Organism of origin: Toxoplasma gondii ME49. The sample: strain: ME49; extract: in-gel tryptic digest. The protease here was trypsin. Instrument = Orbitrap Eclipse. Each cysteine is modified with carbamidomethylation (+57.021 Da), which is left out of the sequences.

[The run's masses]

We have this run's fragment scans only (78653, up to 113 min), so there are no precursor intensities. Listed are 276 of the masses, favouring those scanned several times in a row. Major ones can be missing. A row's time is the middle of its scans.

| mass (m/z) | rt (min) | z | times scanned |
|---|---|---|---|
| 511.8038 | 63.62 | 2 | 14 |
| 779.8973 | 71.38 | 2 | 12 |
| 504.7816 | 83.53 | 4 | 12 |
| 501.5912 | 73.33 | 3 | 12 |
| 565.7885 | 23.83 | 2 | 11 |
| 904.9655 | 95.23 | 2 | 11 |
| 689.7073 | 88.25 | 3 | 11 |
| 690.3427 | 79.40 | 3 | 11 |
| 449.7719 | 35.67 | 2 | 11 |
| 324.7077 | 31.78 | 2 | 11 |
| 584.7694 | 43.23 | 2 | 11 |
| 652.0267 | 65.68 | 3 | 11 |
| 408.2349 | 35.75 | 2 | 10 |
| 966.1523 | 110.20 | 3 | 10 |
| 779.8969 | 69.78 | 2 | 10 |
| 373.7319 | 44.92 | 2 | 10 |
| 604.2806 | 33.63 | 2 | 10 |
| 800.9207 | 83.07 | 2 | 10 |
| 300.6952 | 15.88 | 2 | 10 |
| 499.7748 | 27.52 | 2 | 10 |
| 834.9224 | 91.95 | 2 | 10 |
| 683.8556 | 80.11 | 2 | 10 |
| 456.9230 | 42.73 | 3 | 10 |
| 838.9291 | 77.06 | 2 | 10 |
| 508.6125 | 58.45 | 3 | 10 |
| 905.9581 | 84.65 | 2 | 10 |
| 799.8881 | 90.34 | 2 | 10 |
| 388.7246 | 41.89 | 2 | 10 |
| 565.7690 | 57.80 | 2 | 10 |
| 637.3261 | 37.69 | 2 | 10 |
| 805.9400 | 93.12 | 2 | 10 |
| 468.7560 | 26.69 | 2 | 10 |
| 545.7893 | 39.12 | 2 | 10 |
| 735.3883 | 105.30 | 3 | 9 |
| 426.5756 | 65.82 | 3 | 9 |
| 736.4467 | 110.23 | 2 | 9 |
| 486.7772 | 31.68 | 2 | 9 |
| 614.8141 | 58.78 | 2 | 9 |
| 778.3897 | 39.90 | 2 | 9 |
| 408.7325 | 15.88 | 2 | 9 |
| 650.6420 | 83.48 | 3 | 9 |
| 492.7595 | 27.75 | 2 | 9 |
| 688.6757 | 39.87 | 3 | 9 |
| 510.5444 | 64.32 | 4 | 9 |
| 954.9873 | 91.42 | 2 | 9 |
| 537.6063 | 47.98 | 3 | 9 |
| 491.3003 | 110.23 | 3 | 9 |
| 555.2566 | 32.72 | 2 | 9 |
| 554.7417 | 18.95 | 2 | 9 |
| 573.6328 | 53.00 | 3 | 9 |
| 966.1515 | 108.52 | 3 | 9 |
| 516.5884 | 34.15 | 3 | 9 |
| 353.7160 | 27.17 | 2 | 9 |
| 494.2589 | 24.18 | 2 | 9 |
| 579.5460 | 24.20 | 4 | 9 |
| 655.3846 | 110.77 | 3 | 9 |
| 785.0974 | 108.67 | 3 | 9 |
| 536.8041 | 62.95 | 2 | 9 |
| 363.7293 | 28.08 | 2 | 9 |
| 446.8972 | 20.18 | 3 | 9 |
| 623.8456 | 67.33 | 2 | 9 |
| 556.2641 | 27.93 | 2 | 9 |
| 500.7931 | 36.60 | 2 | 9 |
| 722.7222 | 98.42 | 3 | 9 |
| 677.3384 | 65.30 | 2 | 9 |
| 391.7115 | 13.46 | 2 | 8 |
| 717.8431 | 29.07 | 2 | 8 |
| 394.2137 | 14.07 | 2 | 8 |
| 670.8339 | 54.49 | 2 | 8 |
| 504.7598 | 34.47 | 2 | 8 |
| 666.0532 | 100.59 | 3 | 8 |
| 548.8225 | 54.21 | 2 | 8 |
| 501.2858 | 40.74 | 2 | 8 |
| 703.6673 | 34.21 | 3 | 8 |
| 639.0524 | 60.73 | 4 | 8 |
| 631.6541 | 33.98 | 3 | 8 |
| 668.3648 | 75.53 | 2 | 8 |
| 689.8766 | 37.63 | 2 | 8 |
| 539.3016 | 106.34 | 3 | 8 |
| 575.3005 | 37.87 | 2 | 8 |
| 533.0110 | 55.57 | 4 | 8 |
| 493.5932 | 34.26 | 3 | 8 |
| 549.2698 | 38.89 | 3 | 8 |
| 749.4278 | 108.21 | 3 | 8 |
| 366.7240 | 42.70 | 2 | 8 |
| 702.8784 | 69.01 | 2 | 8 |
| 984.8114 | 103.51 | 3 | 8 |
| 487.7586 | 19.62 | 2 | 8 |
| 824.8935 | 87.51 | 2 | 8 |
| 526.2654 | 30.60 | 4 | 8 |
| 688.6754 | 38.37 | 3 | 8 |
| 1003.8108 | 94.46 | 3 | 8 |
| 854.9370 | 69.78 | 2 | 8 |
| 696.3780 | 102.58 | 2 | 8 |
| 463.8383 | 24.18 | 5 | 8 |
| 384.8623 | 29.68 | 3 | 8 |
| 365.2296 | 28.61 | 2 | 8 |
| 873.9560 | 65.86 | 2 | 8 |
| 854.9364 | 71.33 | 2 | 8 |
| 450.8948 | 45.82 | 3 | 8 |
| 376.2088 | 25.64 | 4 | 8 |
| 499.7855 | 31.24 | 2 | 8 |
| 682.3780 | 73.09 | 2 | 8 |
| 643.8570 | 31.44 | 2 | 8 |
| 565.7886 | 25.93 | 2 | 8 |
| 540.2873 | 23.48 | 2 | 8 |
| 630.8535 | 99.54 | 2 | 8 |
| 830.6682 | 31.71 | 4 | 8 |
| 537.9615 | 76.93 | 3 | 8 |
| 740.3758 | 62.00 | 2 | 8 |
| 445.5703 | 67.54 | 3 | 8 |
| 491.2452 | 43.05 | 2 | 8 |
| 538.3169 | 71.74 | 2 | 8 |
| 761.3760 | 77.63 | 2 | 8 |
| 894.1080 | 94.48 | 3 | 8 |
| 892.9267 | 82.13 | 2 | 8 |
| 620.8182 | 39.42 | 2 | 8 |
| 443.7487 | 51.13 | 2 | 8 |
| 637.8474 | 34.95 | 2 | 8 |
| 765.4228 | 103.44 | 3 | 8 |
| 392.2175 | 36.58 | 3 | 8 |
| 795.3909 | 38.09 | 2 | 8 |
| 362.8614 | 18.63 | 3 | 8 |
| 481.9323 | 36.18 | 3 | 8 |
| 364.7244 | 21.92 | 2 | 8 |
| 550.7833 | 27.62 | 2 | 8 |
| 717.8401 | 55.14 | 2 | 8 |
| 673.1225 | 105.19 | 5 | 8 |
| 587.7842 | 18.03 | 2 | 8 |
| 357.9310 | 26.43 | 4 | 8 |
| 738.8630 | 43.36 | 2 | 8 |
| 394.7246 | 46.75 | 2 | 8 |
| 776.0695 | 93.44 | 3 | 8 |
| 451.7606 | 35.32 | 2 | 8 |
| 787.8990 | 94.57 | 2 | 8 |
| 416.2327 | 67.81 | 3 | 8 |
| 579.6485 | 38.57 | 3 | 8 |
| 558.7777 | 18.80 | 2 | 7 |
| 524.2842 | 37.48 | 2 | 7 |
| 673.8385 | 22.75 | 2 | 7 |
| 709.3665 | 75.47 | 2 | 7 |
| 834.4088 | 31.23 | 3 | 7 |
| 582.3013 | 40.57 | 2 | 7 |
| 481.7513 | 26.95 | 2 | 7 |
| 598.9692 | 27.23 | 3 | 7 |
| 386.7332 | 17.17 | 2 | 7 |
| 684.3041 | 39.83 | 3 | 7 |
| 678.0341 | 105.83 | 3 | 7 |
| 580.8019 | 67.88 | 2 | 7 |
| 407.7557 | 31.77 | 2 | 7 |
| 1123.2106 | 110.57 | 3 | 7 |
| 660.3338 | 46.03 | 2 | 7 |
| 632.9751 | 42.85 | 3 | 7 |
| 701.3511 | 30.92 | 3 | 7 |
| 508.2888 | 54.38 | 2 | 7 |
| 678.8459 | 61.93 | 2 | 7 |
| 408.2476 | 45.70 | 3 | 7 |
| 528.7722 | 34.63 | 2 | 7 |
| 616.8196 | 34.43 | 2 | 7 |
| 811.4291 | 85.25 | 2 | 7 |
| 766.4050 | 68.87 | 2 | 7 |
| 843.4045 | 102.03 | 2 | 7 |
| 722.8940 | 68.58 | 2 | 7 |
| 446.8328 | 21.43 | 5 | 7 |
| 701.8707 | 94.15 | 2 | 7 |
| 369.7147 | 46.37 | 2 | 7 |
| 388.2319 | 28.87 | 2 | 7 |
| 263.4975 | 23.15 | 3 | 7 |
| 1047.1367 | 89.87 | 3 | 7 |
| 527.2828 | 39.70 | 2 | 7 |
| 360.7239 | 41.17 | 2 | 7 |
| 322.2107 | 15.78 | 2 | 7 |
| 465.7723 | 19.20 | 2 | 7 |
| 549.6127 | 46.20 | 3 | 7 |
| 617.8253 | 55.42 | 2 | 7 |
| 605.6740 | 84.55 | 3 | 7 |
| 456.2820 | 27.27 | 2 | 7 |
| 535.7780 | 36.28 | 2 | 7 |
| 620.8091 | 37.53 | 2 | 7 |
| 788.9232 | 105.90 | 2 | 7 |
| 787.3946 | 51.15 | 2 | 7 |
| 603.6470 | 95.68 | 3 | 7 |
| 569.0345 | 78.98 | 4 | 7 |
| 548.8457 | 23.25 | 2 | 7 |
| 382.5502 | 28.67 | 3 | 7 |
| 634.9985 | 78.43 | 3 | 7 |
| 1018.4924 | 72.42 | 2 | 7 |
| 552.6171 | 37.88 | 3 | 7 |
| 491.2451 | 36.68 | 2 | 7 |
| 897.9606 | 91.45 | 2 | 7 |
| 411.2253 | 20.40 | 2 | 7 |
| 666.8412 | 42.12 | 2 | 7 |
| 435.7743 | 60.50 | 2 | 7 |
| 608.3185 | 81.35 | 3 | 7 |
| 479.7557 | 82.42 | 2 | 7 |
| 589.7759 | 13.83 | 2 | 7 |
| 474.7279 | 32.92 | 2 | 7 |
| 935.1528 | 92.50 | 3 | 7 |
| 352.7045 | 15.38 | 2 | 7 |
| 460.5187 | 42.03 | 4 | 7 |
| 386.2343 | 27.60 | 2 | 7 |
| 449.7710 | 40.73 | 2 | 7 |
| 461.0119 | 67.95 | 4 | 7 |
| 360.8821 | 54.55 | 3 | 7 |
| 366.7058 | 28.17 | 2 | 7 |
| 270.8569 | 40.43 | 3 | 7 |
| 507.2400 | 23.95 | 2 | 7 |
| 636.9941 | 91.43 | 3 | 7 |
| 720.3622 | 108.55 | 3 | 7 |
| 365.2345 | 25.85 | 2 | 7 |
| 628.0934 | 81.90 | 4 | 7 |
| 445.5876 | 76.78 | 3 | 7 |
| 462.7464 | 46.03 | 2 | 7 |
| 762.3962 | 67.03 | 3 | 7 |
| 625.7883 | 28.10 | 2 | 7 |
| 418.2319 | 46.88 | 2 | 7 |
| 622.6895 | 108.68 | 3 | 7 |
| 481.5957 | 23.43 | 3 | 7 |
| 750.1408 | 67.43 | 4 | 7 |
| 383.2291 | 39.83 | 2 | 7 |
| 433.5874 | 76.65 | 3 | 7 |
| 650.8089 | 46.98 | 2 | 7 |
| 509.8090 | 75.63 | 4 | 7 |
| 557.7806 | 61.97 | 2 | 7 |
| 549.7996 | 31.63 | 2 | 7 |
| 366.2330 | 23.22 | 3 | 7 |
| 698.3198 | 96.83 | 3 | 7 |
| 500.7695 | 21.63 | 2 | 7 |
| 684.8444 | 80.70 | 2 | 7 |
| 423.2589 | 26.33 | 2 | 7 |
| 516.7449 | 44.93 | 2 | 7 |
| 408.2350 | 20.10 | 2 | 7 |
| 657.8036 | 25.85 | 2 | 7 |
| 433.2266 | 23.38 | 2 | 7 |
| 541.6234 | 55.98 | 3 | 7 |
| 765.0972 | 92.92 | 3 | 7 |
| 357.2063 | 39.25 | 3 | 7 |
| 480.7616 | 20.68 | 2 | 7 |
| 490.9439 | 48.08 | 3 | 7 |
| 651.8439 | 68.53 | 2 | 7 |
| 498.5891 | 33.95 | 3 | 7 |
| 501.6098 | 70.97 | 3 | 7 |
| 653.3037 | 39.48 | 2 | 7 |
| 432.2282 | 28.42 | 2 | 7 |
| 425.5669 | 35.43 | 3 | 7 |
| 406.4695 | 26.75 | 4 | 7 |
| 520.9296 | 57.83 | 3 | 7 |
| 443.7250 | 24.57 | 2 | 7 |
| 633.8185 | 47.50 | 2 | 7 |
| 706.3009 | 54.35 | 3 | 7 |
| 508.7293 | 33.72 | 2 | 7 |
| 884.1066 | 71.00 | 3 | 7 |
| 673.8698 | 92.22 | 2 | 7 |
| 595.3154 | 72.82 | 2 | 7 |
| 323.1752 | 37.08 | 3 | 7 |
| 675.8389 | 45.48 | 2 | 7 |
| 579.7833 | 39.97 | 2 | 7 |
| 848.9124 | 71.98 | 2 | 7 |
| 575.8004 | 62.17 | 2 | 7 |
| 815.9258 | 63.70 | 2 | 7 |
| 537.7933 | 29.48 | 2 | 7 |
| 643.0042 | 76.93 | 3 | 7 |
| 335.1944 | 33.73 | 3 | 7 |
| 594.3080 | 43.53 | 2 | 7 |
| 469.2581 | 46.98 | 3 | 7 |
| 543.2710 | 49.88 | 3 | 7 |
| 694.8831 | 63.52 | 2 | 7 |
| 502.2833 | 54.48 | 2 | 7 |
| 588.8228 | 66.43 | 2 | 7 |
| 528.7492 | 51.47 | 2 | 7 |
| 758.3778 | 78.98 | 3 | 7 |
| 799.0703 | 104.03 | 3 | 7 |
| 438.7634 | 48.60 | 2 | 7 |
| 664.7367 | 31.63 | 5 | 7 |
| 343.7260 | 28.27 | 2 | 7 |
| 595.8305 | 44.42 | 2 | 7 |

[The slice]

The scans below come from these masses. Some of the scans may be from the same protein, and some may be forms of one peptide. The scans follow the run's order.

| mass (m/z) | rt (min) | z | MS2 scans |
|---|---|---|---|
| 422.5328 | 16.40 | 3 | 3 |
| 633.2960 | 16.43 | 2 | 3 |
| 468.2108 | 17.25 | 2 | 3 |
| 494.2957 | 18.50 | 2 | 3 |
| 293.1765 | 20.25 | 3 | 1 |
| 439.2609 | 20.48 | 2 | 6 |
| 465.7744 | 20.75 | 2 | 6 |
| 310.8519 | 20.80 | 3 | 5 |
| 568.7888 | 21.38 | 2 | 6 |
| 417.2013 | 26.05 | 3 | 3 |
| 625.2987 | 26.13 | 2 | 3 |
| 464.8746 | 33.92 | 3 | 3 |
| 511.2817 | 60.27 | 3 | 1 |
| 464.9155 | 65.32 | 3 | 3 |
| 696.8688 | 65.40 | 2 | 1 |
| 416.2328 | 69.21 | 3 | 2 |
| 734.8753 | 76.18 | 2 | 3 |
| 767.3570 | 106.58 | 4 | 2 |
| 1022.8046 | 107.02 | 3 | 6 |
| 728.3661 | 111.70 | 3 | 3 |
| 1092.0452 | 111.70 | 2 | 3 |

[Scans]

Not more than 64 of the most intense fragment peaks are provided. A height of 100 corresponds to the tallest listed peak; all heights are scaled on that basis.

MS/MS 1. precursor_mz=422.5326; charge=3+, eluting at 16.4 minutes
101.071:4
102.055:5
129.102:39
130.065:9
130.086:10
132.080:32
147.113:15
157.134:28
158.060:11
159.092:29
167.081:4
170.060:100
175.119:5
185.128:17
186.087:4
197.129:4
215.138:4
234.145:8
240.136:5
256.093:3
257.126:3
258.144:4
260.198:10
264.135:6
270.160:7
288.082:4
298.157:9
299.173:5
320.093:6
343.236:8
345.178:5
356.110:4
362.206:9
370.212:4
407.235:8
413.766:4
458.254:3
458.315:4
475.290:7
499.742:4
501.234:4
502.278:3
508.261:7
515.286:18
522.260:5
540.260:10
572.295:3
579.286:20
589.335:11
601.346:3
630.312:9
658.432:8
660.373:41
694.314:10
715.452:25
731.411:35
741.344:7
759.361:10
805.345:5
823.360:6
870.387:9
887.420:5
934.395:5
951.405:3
Interpretation: WKQEDGDM(ox)LK [0.99]
From: Myosin-A (O00934)
Peak identities:
101.071	immonium Q
102.055	immonium E
129.102	y1-H2O
130.086	y1-NH3
147.113	y1
159.092	immonium W
260.198	y2
288.082	int(DGD)
298.157	b2-NH3
320.093	int(GDM(ox))
343.236	y3-CH4SO
407.235	y3
501.234	int(KQED)
508.261	y9-CH4SO(2+)
515.286	y5-CH4SO
522.260	y4
540.260	y9(2+)
572.295	b4
579.286	y5
630.312	y6-CH4SO
694.314	y6
759.361	y7-CH4SO
805.345	y7-H2O
823.360	y7
887.420	y8-CH4SO
934.395	y8-NH3
951.405	y8
Probable co-eluting peptide: LAANLQSK (2+, m/z 422.75): b2 185.128, y2 234.145, y3 362.206, b4 370.212, y4 475.290, y5 589.335, y6 660.373, y7 731.411

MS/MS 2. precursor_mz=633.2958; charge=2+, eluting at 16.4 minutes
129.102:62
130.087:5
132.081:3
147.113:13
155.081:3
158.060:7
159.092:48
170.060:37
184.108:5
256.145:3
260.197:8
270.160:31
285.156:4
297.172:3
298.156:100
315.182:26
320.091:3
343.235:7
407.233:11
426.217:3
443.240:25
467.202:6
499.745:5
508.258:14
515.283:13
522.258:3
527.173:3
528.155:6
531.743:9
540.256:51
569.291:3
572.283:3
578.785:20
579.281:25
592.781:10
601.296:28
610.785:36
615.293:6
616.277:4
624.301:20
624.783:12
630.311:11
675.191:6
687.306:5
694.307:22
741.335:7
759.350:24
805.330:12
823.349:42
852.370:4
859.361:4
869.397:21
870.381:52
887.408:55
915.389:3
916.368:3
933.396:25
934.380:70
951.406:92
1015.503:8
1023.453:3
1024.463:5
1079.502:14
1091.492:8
The same neutral mass as scan 1, in a different charge state and at about the same time. The peaks in common include scan 1's y2, y3, y4, y5, y6, y7, y8 and y9(2+).
Interpretation: WKQEDGDM(ox)LK [0.99]
From: Myosin-A (O00934)
Peak identities:
129.102	y1-H2O
130.087	y1-NH3
147.113	y1
159.092	immonium W
260.197	y2
297.172	b2-H2O
298.156	b2-NH3
315.182	b2
320.091	int(GDM(ox))
343.235	y3-CH4SO
407.233	y3
426.217	b3-NH3
443.240	b3
467.202	y8-H2O(2+)
508.258	y9-CH4SO(2+)
515.283	y5-CH4SO
522.258	y4
531.743	y9-NH3(2+)
540.256	y9(2+)
572.283	b4
579.281	y5
601.296	prec-CH4SO(2+)
624.783	prec-NH3(2+)
630.311	y6-CH4SO
687.306	b5
694.307	y6
759.350	y7-CH4SO
823.349	y7
859.361	b7
887.408	y8-CH4SO
933.396	y8-H2O
934.380	y8-NH3
951.406	y8
1015.503	y9-CH4SO
1079.502	y9

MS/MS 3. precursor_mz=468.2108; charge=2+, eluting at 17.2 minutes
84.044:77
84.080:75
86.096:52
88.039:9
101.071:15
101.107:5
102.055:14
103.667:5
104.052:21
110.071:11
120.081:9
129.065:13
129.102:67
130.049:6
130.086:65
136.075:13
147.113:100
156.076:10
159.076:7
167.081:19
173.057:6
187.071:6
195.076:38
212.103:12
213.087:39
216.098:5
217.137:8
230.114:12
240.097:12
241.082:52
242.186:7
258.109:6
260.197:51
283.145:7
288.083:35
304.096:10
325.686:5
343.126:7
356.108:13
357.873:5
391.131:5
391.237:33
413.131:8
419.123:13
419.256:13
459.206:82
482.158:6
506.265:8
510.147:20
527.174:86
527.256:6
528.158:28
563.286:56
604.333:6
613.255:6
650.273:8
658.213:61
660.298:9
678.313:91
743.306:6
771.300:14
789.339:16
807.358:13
Interpretation: QEDGDMLK [0.99]
From: Myosin-A (O00934)
Peak identities:
84.044	immonium E-H2O
84.080	immonium K-NH3
86.096	immonium L/I
88.039	immonium D
101.071	a1
101.107	immonium K
102.055	immonium E
104.052	immonium M
129.102	y1-H2O
130.086	y1-NH3
147.113	y1
173.057	int(DG)
230.114	a2
240.097	b2-H2O
241.082	b2-NH3
242.186	y2-H2O
258.109	b2
260.197	y2
288.083	int(DGD)
304.096	int(GDM)
356.108	b3-NH3
391.237	y3
413.131	b4-NH3
419.123	int(DGDM)
459.206	prec-H2O(2+)
506.265	y4
527.174	b5-H2O
528.158	b5-NH3
563.286	y5
658.213	b6-H2O
660.298	y6-H2O
678.313	y6
771.300	b7-H2O
789.339	y7-H2O
807.358	y7

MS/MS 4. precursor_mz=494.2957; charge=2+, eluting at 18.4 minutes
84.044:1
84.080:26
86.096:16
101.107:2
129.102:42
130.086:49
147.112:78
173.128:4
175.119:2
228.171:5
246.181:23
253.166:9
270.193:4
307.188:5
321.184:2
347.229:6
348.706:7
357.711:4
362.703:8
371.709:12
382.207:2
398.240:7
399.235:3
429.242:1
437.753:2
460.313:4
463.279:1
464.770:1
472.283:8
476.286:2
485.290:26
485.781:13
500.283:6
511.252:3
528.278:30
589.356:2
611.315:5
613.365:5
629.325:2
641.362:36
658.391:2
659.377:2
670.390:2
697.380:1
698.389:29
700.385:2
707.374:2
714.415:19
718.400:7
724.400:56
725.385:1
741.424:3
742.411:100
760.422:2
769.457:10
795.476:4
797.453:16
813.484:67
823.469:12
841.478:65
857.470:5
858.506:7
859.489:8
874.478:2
Interpretation: IREELTVK [0.99]
From: Myosin-A (O00934)
Peak identities:
84.044	immonium E-H2O
84.080	immonium K-NH3
86.096	immonium L/I
101.107	immonium K
129.102	y1-H2O
130.086	y1-NH3
147.112	y1
228.171	y2-H2O
246.181	y2
253.166	b2-NH3
270.193	b2
321.184	b5(2+)
347.229	y3
362.703	b6-H2O(2+)
371.709	b6(2+)
382.207	b3-NH3
399.235	b3
429.242	y7-NH3(2+)
437.753	y7(2+)
460.313	y4
485.290	prec-H2O(2+)
485.781	prec-NH3(2+)
500.283	a4
511.252	b4-NH3
528.278	b4
589.356	y5
613.365	a5
641.362	b5
700.385	y6-H2O
714.415	a6
718.400	y6
724.400	b6-H2O
725.385	b6-NH3
742.411	b6
813.484	a7
823.469	b7-H2O
841.478	b7
857.470	y7-NH3

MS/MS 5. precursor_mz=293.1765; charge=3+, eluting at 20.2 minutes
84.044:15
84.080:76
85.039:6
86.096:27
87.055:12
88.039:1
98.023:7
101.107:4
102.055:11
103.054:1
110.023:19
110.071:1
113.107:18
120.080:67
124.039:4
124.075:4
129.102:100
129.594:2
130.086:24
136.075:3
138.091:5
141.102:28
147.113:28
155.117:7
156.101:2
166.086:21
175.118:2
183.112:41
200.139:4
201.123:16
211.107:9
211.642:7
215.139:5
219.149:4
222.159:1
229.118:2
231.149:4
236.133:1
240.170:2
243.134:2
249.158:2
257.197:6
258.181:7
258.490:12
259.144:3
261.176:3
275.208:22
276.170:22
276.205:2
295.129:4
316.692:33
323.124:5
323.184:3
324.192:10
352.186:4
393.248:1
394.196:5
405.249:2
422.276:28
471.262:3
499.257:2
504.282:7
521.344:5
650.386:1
Interpretation: NLEVFKK [0.99]
From: Myosin-A (O00934)
Peak identities:
84.044	immonium E-H2O
84.080	immonium K-NH3
86.096	immonium L/I
87.055	a1
101.107	immonium K
102.055	immonium E
120.080	immonium F
129.102	y1-H2O
129.594	y2-NH3(2+)
130.086	y1-NH3
147.113	y1
200.139	a2
211.107	b2-NH3
211.642	y3(2+)
257.197	y2-H2O
258.181	y2-NH3
261.176	y4(2+)
275.208	y2
316.692	y5-H2O(2+)
405.249	y3-NH3
422.276	y3
504.282	int(EVFK)
521.344	y4
650.386	y5

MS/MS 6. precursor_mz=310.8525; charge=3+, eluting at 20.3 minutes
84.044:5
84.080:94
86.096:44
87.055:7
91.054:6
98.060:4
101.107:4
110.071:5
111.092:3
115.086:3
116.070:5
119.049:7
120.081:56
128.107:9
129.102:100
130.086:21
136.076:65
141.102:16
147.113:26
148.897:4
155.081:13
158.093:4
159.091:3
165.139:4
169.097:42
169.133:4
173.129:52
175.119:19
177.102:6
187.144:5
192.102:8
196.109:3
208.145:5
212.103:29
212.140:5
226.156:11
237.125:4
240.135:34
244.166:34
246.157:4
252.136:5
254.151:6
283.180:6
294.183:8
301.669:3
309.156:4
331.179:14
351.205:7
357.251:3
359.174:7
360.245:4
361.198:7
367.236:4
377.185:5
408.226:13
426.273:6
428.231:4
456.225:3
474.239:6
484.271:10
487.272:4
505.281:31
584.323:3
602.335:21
Interpretation: SIKPPGGFK [0.99]
From: Myosin-A (O00934)
Peak identities:
84.080	immonium K-NH3
86.096	immonium L/I
101.107	immonium K
120.081	immonium F
129.102	y1-H2O
130.086	y1-NH3
147.113	y1
173.129	a2
212.103	int(PGG)
252.136	int(PPG)
294.183	y2
301.669	y6(2+)
309.156	int(PPGG)
351.205	y3
359.174	int(PGGF)
408.226	y4
426.273	b4
456.225	int(PPGGF)
505.281	y5
602.335	y6

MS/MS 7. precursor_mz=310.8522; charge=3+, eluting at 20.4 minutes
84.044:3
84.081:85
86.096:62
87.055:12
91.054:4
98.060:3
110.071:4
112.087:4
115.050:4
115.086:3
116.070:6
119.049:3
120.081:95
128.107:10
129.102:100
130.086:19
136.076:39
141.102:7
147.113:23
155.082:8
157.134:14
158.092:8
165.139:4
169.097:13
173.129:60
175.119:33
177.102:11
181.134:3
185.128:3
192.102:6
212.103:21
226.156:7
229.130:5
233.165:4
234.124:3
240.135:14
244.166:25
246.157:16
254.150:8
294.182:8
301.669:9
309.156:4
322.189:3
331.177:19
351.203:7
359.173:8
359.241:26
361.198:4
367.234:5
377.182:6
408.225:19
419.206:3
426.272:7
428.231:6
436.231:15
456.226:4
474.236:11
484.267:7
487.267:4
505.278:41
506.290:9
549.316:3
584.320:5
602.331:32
The same precursor as scan 6 and at about the same time. Shared peaks include that scan's b4, y1, y2, y3, y4, y5, y6 and y6(2+).
Interpretation: SIKPPGGFK [0.99]
From: Myosin-A (O00934)
Peak identities:
84.081	immonium K-NH3
86.096	immonium L/I
120.081	immonium F
129.102	y1-H2O
130.086	y1-NH3
147.113	y1
173.129	a2
212.103	int(PGG)
294.182	y2
301.669	y6(2+)
309.156	int(PPGG)
351.203	y3
359.173	int(PGGF)
408.225	y4
426.272	b4
456.226	int(PPGGF)
505.278	y5
602.331	y6

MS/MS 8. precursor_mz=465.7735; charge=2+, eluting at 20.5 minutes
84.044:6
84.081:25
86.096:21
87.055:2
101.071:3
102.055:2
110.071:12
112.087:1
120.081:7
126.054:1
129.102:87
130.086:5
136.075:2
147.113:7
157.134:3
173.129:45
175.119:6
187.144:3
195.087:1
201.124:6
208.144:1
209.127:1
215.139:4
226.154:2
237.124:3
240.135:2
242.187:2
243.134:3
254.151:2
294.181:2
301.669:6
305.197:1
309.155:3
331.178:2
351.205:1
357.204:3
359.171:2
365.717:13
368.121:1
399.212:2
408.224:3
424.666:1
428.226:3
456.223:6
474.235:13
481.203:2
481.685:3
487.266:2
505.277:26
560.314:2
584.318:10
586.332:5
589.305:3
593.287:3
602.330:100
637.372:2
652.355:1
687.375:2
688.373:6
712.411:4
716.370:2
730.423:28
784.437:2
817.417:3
Same neutral mass as scan 7, in a different charge state and at about the same time. The peaks in common include that scan's y1, y2, y3, y4, y5, y6 and y6(2+).
Interpretation: SIKPPGGFK [0.99]
From: Myosin-A (O00934)
Peak identities:
84.081	immonium K-NH3
86.096	immonium L/I
120.081	immonium F
129.102	y1-H2O
130.086	y1-NH3
147.113	y1
173.129	a2
201.124	b2
226.154	int(KP)
242.187	int(IK)
294.181	y2
301.669	y6(2+)
309.155	int(PPGG)
351.205	y3
357.204	y7-NH3(2+)
359.171	int(PGGF)
365.717	y7(2+)
408.224	y4
456.223	int(PPGGF)
505.277	y5
602.330	y6
637.372	b7
730.423	y7
784.437	b8

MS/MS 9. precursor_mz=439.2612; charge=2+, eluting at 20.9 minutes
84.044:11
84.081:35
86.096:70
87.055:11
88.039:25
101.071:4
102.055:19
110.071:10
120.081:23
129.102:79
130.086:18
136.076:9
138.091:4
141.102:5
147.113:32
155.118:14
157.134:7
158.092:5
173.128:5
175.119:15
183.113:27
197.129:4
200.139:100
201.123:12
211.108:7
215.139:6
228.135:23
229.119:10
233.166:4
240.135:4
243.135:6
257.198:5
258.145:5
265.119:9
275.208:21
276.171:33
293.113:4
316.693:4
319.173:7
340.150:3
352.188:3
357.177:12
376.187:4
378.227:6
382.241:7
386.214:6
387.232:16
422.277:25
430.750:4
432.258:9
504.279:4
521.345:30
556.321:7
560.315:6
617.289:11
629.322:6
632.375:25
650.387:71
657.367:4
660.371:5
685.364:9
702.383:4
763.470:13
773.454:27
Same neutral mass as scan 5, in a different charge state. Shared peaks include that scan's y1, y2, y3, y4 and y5.
Interpretation: NLEVFKK [0.99]
From: Myosin-A (O00934)
Peak identities:
84.044	immonium E-H2O
84.081	immonium K-NH3
86.096	immonium L/I
87.055	a1
102.055	immonium E
120.081	immonium F
129.102	y1-H2O
130.086	y1-NH3
147.113	y1
200.139	a2
201.123	int(EV-CO)
211.108	b2-NH3
215.139	int(LE-CO)
228.135	b2
229.119	int(EV)
243.135	int(LE)
257.198	y2-H2O
275.208	y2
276.171	int(FK)
316.693	y5-H2O(2+)
340.150	b3-NH3
357.177	b3
376.187	int(EVF)
382.241	y6(2+)
422.277	y3
430.750	prec-NH3(2+)
504.279	int(EVFK)
521.345	y4
632.375	y5-H2O
650.387	y5
763.470	y6

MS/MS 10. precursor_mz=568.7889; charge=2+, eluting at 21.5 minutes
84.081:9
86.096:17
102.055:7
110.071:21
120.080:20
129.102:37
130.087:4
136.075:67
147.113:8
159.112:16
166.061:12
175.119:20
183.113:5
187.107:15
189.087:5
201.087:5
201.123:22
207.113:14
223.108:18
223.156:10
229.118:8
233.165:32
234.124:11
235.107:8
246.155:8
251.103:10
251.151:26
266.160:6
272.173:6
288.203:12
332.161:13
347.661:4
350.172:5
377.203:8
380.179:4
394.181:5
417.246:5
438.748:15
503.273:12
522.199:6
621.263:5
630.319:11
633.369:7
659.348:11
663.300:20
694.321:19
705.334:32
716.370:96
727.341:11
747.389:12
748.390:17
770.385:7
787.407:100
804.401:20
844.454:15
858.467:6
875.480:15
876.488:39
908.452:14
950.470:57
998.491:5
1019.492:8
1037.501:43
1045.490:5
Interpretation: VSYAGNQEIR [0.99]
From: Myosin-A (O00934)
Peak identities:
86.096	immonium L/I
102.055	immonium E
136.075	immonium Y
159.112	a2
175.119	y1
187.107	b2
207.113	int(YA-CO)
223.108	int(SY-CO)
235.107	int(YA)
251.103	int(SY)
288.203	y2
332.161	b3-H2O
350.172	b3
417.246	y3
659.348	y5
716.370	y6
770.385	y7-NH3
787.407	y7
950.470	y8
1019.492	y9-H2O
1037.501	y9

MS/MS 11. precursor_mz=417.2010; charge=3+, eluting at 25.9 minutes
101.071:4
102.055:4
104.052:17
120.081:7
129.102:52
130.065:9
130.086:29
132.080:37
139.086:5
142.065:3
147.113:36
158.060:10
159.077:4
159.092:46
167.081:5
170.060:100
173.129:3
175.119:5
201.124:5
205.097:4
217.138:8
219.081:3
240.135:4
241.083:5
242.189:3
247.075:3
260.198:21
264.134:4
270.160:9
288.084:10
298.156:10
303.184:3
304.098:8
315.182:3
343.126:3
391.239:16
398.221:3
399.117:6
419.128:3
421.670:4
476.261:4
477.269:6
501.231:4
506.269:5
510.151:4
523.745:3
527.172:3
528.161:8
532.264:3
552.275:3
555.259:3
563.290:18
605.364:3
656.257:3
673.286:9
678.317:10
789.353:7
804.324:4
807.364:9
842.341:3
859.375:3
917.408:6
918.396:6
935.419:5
Relative to scan 1, the neutral mass is about 15.99 Da lighter. Shared peaks include scan 1's y1 and y2. Moved by the same mass: that scan's y3 to 391.239, y4 to 506.269, y5 to 563.290, y6 to 678.317, y7 to 807.364.
Interpretation: WKQEDGDMLK [0.99]
From: Myosin-A (O00934)
Peak identities:
101.071	immonium Q
102.055	immonium E
104.052	immonium M
129.102	y1-H2O
130.086	y1-NH3
147.113	y1
159.092	immonium W
219.081	int(DM-CO)
242.189	y2-H2O
247.075	int(DM)
260.198	y2
288.084	int(DGD)
298.156	b2-NH3
304.098	int(GDM)
315.182	b2
391.239	y3
419.128	int(DGDM)
421.670	b7-NH3(2+)
501.231	int(KQED)
506.269	y4
523.745	y9-NH3(2+)
532.264	y9(2+)
555.259	b4-NH3
563.290	y5
678.317	y6
789.353	y7-H2O
807.364	y7
842.341	b7-NH3
859.375	b7
917.408	y8-H2O
918.396	y8-NH3
935.419	y8

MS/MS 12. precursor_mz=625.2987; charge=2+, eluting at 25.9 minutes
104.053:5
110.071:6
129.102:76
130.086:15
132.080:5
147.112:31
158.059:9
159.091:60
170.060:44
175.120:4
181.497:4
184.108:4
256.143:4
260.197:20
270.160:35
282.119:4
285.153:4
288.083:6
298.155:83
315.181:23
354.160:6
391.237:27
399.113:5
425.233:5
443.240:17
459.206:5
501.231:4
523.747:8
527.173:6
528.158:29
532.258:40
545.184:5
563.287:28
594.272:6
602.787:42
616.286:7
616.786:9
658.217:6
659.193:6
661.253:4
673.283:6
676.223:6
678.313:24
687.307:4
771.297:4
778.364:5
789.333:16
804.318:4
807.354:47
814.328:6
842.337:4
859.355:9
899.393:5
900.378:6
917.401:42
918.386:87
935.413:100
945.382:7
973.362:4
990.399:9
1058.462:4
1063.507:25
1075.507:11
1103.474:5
The same neutral mass as scan 11, at another charge and at about the same time. Recurring here: scan 11's y1, y2, y3, y5, y6, y7, y8 and y9(2+).
Interpretation: WKQEDGDMLK [0.99]
From: Myosin-A (O00934)
Peak identities:
104.053	immonium M
129.102	y1-H2O
130.086	y1-NH3
147.112	y1
159.091	immonium W
260.197	y2
288.083	int(DGD)
298.155	b2-NH3
315.181	b2
391.237	y3
425.233	b3-H2O
443.240	b3
459.206	y8-H2O(2+)
501.231	int(KQED)
523.747	y9-NH3(2+)
532.258	y9(2+)
563.287	y5
616.286	prec-H2O(2+)
616.786	prec-NH3(2+)
678.313	y6
687.307	b5
807.354	y7
842.337	b7-NH3
859.355	b7
917.401	y8-H2O
918.386	y8-NH3
935.413	y8
973.362	b8-NH3
990.399	b8
1063.507	y9
1103.474	b9

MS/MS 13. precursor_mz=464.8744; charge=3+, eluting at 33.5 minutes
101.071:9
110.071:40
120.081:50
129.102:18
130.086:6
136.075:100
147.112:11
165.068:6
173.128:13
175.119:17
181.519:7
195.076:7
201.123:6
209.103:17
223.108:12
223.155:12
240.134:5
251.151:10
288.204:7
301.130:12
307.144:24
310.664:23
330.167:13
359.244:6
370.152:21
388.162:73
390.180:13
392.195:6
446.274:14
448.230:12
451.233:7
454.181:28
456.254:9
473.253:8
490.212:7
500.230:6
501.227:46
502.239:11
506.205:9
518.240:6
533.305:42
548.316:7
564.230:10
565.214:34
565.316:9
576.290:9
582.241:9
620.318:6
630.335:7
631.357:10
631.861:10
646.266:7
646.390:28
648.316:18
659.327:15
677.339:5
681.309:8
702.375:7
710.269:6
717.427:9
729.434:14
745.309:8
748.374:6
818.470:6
Interpretation: SYHIFYQM(ox)CK [0.99]
From: Myosin-A (O00934)
Peak identities:
101.071	immonium Q
110.071	immonium H
120.081	immonium F
129.102	y1-H2O
130.086	y1-NH3
136.075	immonium Y
147.112	y1
223.108	a2
223.155	int(HI-CO)
251.151	int(HI)
301.130	int(YH)
307.144	y2
370.152	b3-H2O
388.162	b3
390.180	y3-CH4SO
454.181	y3
518.240	y4-CH4SO
564.230	y4-H2O
565.214	y4-NH3
582.241	y4
620.318	a5
648.316	b5
681.309	y5-CH4SO
745.309	y5
Probable co-eluting peptide: AHPAAQTALSSALR (3+, m/z 465.26): y1 175.119, b2 209.103, y2 288.204, y3 359.244, y4 446.274, b5 448.230, y5 533.305, b6 576.290, y6 646.390, b7 677.339, y7 717.427, b8 748.374, y8 818.470

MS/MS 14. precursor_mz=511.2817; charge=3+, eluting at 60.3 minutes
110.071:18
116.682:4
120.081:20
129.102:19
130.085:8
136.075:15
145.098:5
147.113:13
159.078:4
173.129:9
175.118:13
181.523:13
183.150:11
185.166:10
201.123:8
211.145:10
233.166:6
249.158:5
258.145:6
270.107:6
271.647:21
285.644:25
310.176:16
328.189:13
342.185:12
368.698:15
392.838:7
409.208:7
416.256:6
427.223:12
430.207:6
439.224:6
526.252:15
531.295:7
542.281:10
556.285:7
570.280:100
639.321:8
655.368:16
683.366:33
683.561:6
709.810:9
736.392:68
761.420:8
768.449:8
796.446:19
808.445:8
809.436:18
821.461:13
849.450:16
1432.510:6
Interpretation: ERFHILPLSEYK [0.99]
From: Myosin-A (O00934)
Peak identities:
110.071	immonium H
120.081	immonium F
129.102	y1-H2O
130.085	y1-NH3
136.075	immonium Y
147.113	y1
173.129	int(LS-CO)
183.150	int(LP-CO)
201.123	int(LS)
211.145	int(LP)
285.644	b4(2+)
310.176	y2
342.185	b5(2+)
368.698	y6(2+)
427.223	int(PLSE)
439.224	y3
526.252	y4
542.281	a4
570.280	b4
655.368	a5
683.366	b5
736.392	y6
768.449	a6
796.446	b6

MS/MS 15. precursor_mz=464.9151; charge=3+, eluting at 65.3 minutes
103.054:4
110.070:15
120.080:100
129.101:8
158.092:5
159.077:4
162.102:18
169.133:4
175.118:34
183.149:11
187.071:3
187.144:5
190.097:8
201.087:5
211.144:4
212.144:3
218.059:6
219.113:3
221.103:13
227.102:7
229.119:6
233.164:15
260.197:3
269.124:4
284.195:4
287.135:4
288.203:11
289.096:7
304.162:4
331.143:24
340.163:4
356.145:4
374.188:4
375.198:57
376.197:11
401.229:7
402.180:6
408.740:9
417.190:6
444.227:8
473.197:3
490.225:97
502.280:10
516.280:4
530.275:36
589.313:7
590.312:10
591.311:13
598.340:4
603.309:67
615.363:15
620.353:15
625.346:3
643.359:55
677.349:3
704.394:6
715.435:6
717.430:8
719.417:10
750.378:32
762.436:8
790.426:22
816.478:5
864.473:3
Interpretation: KACGLLFLDAER [0.99]
From: Myosin-A (O00934)
Peak identities:
120.080	immonium F
158.092	y1-NH3
159.077	int(DA-CO)
175.118	y1
187.071	int(DA)
201.087	int(AE)
218.059	int(CG)
229.119	int(LD)
284.195	int(GLL)
287.135	y2-NH3
289.096	int(ACG)
304.162	y2
331.143	int(CGL)
375.198	y3
402.180	int(ACGL)
417.190	b4
444.227	int(CGLL)
473.197	y4-NH3
490.225	y4
502.280	a5
530.275	b5
603.309	y5
615.363	a6
625.346	b6-H2O
643.359	b6
750.378	y6
762.436	a7
790.426	b7

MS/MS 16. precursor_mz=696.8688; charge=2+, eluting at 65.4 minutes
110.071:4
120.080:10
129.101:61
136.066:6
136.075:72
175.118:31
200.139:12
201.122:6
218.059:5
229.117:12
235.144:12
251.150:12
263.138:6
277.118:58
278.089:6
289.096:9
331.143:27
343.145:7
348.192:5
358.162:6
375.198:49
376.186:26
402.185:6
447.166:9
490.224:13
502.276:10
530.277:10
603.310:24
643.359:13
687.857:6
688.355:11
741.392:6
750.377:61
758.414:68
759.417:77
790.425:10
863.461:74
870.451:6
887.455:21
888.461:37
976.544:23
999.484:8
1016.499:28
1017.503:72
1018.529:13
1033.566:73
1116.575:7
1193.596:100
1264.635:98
The same neutral mass as scan 15, in a different charge state and at about the same time. Recurring here: scan 15's b5, b6, b7, y1, y3, y4, y5 and y6.
Interpretation: KACGLLFLDAER [0.99]
From: Myosin-A (O00934)
Peak identities:
120.080	immonium F
175.118	y1
200.139	b2
201.122	int(LD-CO)
218.059	int(CG)
229.117	int(LD)
289.096	int(ACG)
331.143	int(CGL)
343.145	b3-NH3
375.198	y3
376.186	int(FLD)
490.224	y4
502.276	a5
530.277	b5
603.310	y5
643.359	b6
687.857	prec-H2O(2+)
688.355	prec-NH3(2+)
750.377	y6
790.425	b7
863.461	y7
976.544	y8
1018.529	b9
1033.566	y9
1193.596	y10
1264.635	y11

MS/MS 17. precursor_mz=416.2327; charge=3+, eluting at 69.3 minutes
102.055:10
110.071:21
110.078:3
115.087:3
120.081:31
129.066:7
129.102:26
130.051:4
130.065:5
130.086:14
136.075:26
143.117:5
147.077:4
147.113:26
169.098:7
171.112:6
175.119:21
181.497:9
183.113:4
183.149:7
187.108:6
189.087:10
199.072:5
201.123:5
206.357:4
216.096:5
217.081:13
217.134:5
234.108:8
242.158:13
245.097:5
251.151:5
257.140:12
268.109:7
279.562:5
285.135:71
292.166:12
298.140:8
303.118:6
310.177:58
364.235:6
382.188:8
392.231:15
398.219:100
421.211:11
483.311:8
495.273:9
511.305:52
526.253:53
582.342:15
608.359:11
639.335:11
Compared with scan 14, the neutral mass is about 285.15 Da lighter. Shared peaks include scan 14's y1, y2 and y4. Shifted by that mass: scan 14's b4 to 285.135 (b2 here), b5 to 398.219 (b3 here), b6 to 511.305 (b4 here).
Interpretation: FHILPLSEYK [0.99]
From: Myosin-A (O00934)
Peak identities:
102.055	immonium E
110.071	immonium H
120.081	immonium F
129.102	y1-H2O
130.086	y1-NH3
136.075	immonium Y
147.077	y2-NH3(2+)
147.113	y1
183.113	int(LS-H2O)
189.087	int(SE-CO)
199.072	int(SE-H2O)
201.123	int(LS)
217.081	int(SE)
251.151	int(HI)
257.140	a2
285.135	b2
292.166	y2-H2O
310.177	y2
364.235	int(HIL)
398.219	b3
421.211	y3-H2O
483.311	a4
511.305	b4
526.253	y4
608.359	b5
639.335	y5

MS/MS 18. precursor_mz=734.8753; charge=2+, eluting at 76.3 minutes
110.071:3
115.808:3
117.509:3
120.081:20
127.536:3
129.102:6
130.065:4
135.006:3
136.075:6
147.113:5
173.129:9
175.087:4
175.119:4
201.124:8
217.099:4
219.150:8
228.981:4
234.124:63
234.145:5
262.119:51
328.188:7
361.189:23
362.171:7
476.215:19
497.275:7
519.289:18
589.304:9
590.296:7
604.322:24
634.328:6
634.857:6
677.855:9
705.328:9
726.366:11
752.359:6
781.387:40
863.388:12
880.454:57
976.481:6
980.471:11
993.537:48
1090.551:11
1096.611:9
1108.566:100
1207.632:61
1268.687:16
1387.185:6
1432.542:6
Interpretation: NFVDIVFDRESK [0.99]
From: Myosin-A (O00934)
Peak identities:
120.081	immonium F
129.102	y1-H2O
147.113	y1
234.124	a2
234.145	y2
262.119	b2
328.188	int(VDI)
361.189	b3
362.171	int(FVD)
476.215	b4
497.275	y8(2+)
519.289	y4
589.304	b5
604.322	y10(2+)
677.855	y11(2+)
726.366	prec-NH3(2+)
781.387	y6
880.454	y7
993.537	y8
1090.551	y9-H2O
1108.566	y9
1207.632	y10

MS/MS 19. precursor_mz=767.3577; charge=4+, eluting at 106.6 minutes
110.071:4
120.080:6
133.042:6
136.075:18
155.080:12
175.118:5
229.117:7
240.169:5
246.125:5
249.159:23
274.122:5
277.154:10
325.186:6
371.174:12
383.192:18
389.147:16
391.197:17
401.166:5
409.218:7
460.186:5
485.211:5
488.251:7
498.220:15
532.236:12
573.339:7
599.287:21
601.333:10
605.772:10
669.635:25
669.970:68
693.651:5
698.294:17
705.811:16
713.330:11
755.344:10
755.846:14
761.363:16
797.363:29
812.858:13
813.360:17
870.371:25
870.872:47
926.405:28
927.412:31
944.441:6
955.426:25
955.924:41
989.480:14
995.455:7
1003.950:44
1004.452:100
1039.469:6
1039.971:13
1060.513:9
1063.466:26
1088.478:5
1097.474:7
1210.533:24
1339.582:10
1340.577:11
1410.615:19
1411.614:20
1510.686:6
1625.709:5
Interpretation: YINPLCLDAPGIDDVAEFHEVCESFR [0.99]
From: Myosin-A (O00934)
Peak identities:
110.071	immonium H
120.080	immonium F
133.042	immonium C(cam)
136.075	immonium Y
155.080	int(PG)
175.118	y1
229.117	int(LD)
246.125	int(LC-CO)
249.159	a2
274.122	int(LC)
277.154	b2
325.186	int(INP)
371.174	int(PLC)
383.192	int(PGID)
389.147	int(CLD)
391.197	b3
401.166	int(GIDD)
409.218	y3
460.186	int(CLDA)
485.211	int(AEFH)
488.251	b4
498.220	int(PGIDD)
532.236	y8(2+)
573.339	a5
599.287	int(PLCLD)
601.333	b5
605.772	y9(2+)
669.635	y17(3+)
698.294	y5
705.811	y11(2+)
755.344	y12(2+)
755.846	y12(2+) isotope
761.363	b6
797.363	y6
812.858	y13(2+)
813.360	y13(2+) isotope
870.371	y14(2+)
870.872	y14(2+) isotope
926.405	y7
927.412	y7 isotope
955.426	y16(2+)
955.924	y16(2+) isotope
989.480	b8
1003.950	y17(2+)
1004.452	y17(2+) isotope
1039.469	y18(2+)
1039.971	y18(2+) isotope
1060.513	b9
1063.466	y8
1088.478	y19-NH3(2+)
1210.533	y9
1339.582	y10
1340.577	y10 isotope
1410.615	y11
1411.614	y11 isotope

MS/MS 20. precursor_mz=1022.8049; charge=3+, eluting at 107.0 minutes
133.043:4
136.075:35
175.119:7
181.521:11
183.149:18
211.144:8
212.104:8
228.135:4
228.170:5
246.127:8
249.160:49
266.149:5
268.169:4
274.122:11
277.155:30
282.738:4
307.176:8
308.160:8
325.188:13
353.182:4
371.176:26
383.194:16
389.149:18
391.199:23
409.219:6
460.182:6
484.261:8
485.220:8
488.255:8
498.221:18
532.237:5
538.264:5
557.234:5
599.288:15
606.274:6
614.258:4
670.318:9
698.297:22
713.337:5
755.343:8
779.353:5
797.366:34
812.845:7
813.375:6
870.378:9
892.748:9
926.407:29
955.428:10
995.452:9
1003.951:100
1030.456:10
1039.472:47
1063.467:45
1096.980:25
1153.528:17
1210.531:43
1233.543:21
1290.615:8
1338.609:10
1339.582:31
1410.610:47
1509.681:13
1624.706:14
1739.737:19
The same neutral mass as scan 19, in a different charge state and at about the same time. The peaks in common include scan 19's y9, y10, y11, y12(2+), y14(2+), y16(2+), y17(2+) and y18(2+).
Interpretation: YINPLCLDAPGIDDVAEFHEVCESFR [0.99]
From: Myosin-A (O00934)
Peak identities:
133.043	immonium C(cam)
136.075	immonium Y
175.119	y1
183.149	int(PL-CO)
211.144	int(PL)
212.104	int(NP)
228.135	int(IN)
246.127	int(LC-CO)
249.160	a2
268.169	int(PGI)
274.122	int(LC)
277.155	b2
325.188	int(INP)
371.176	int(PLC)
383.194	int(PGID)
389.149	int(CLD)
391.199	b3
409.219	y3
484.261	int(PLCL)
485.220	int(NPLC)
488.255	b4
498.221	int(PGIDD)
532.237	y8(2+)
538.264	y4
599.288	int(PLCLD)
698.297	y5
755.343	y12(2+)
779.353	y6-H2O
797.366	y6
870.378	y14(2+)
892.748	y23(3+)
926.407	y7
955.428	y16(2+)
995.452	y17-NH3(2+)
1003.951	y17(2+)
1030.456	y18-H2O(2+)
1039.472	y18(2+)
1063.467	y8
1096.980	y19(2+)
1153.528	y20(2+)
1210.531	y9
1233.543	y21(2+)
1338.609	y23(2+)
1339.582	y10
1410.610	y11
1509.681	y12
1624.706	y13
1739.737	y14

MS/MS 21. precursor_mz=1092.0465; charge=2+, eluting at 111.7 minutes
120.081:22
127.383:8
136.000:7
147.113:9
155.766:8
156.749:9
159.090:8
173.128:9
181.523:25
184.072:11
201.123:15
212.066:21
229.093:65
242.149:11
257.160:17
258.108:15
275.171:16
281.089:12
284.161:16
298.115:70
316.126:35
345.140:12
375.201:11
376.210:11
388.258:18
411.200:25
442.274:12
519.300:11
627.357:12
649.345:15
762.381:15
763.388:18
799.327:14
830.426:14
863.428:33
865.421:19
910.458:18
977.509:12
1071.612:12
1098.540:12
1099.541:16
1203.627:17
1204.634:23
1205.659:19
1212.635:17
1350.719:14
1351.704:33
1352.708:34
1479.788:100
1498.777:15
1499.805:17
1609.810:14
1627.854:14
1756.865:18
Interpretation: NNSLEQFFINITNEMLQK [0.99]
From: Myosin-A (O00934)
Peak identities:
120.081	immonium F
147.113	y1
173.128	int(SL-CO)
201.123	int(SL)
212.066	b2-NH3
229.093	b2
242.149	int(LQ)
257.160	y2-H2O
258.108	int(EQ)
275.171	y2
298.115	b3-H2O
316.126	b3
345.140	int(TNE)
375.201	int(FIN)
388.258	y3
411.200	b4-H2O
519.300	y4
762.381	y6
863.428	y7
1203.627	y10
1204.634	y10 isotope
1350.719	y11

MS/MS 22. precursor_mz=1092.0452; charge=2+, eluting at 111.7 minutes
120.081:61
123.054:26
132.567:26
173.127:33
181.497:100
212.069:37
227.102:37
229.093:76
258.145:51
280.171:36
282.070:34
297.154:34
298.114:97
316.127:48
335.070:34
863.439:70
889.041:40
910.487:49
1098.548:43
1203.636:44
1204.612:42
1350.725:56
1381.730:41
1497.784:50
The same precursor as scan 21 and at about the same time. The peaks in common include scan 21's b2, b3, y7, y10 and y11.
Interpretation: NNSLEQFFINITNEMLQK [0.90]
From: Myosin-A (O00934)
Peak identities:
120.081	immonium F
212.069	b2-NH3
229.093	b2
258.145	y2-NH3
298.114	b3-H2O
316.127	b3
863.439	y7
1203.636	y10
1350.725	y11
1497.784	y12

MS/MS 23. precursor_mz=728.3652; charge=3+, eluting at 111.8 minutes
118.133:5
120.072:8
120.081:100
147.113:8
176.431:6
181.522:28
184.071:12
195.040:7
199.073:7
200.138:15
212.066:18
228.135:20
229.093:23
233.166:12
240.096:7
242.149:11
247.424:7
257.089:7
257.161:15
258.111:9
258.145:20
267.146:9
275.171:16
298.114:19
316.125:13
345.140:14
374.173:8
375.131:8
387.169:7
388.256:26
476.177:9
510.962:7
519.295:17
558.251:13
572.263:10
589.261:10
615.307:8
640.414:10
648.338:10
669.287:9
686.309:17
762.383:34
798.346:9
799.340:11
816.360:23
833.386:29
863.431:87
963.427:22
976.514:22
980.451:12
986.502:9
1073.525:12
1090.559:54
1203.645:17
Same neutral mass as scan 22, at another charge and at about the same time. The peaks in common include that scan's b2, b3, y7 and y10.
Interpretation: NNSLEQFFINITNEMLQK [0.99]
From: Myosin-A (O00934)
Peak identities:
120.081	immonium F
147.113	y1
200.138	int(IN-CO)
212.066	b2-NH3
228.135	int(IN)
229.093	b2
240.096	int(EQ-H2O)
242.149	int(LQ)
257.161	y2-H2O
258.111	int(EQ)
258.145	y2-NH3
275.171	y2
298.114	b3-H2O
316.125	b3
345.140	int(TNE)
374.173	int(EML)
375.131	int(NEM)
388.256	y3
519.295	y4
558.251	b5
648.338	y5
669.287	b6-NH3
686.309	b6
762.383	y6
816.360	b7-NH3
833.386	b7
863.431	y7
963.427	b8-NH3
976.514	y8
980.451	b8
1073.525	y9-NH3
1090.559	y9
1203.645	y10

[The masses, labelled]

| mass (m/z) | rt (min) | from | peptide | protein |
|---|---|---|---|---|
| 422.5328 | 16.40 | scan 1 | WKQEDGDM(ox)LK | Myosin-A (O00934) |
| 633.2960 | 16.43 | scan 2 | WKQEDGDM(ox)LK | Myosin-A (O00934) |
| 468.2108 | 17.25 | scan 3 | QEDGDMLK | Myosin-A (O00934) |
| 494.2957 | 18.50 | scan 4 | IREELTVK | Myosin-A (O00934) |
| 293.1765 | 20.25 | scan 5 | NLEVFKK | Myosin-A (O00934) |
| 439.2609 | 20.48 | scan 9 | NLEVFKK | Myosin-A (O00934) |
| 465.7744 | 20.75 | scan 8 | SIKPPGGFK | Myosin-A (O00934) |
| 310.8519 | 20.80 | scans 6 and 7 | SIKPPGGFK | Myosin-A (O00934) |
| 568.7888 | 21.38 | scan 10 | VSYAGNQEIR | Myosin-A (O00934) |
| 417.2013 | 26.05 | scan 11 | WKQEDGDMLK | Myosin-A (O00934) |
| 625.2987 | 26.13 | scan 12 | WKQEDGDMLK | Myosin-A (O00934) |
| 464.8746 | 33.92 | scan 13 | SYHIFYQM(ox)CK | Myosin-A (O00934) |
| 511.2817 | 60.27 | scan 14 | ERFHILPLSEYK | Myosin-A (O00934) |
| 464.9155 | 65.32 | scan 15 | KACGLLFLDAER | Myosin-A (O00934) |
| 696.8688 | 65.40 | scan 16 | KACGLLFLDAER | Myosin-A (O00934) |
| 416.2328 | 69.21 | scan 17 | FHILPLSEYK | Myosin-A (O00934) |
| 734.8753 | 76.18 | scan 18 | NFVDIVFDRESK | Myosin-A (O00934) |
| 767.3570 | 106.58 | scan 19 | YINPLCLDAPGIDDVAEFHEVCESFR | Myosin-A (O00934) |
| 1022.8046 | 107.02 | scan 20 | YINPLCLDAPGIDDVAEFHEVCESFR | Myosin-A (O00934) |
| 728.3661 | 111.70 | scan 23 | NNSLEQFFINITNEMLQK | Myosin-A (O00934) |
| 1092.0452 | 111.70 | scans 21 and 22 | NNSLEQFFINITNEMLQK | Myosin-A (O00934) |

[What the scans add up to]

- Scans 1, 2, 3, 4, 5, 6, 7, 8, 9, 10, 11, 12, 13, 14, 15, 16, 17, 18, 19, 20, 21, 22 and 23: 13 peptides of Myosin-A (O00934). These scans cover residues 288-297, 305-342, 387-422, 425-434, 456-464 and 480-509 of its 831 residues.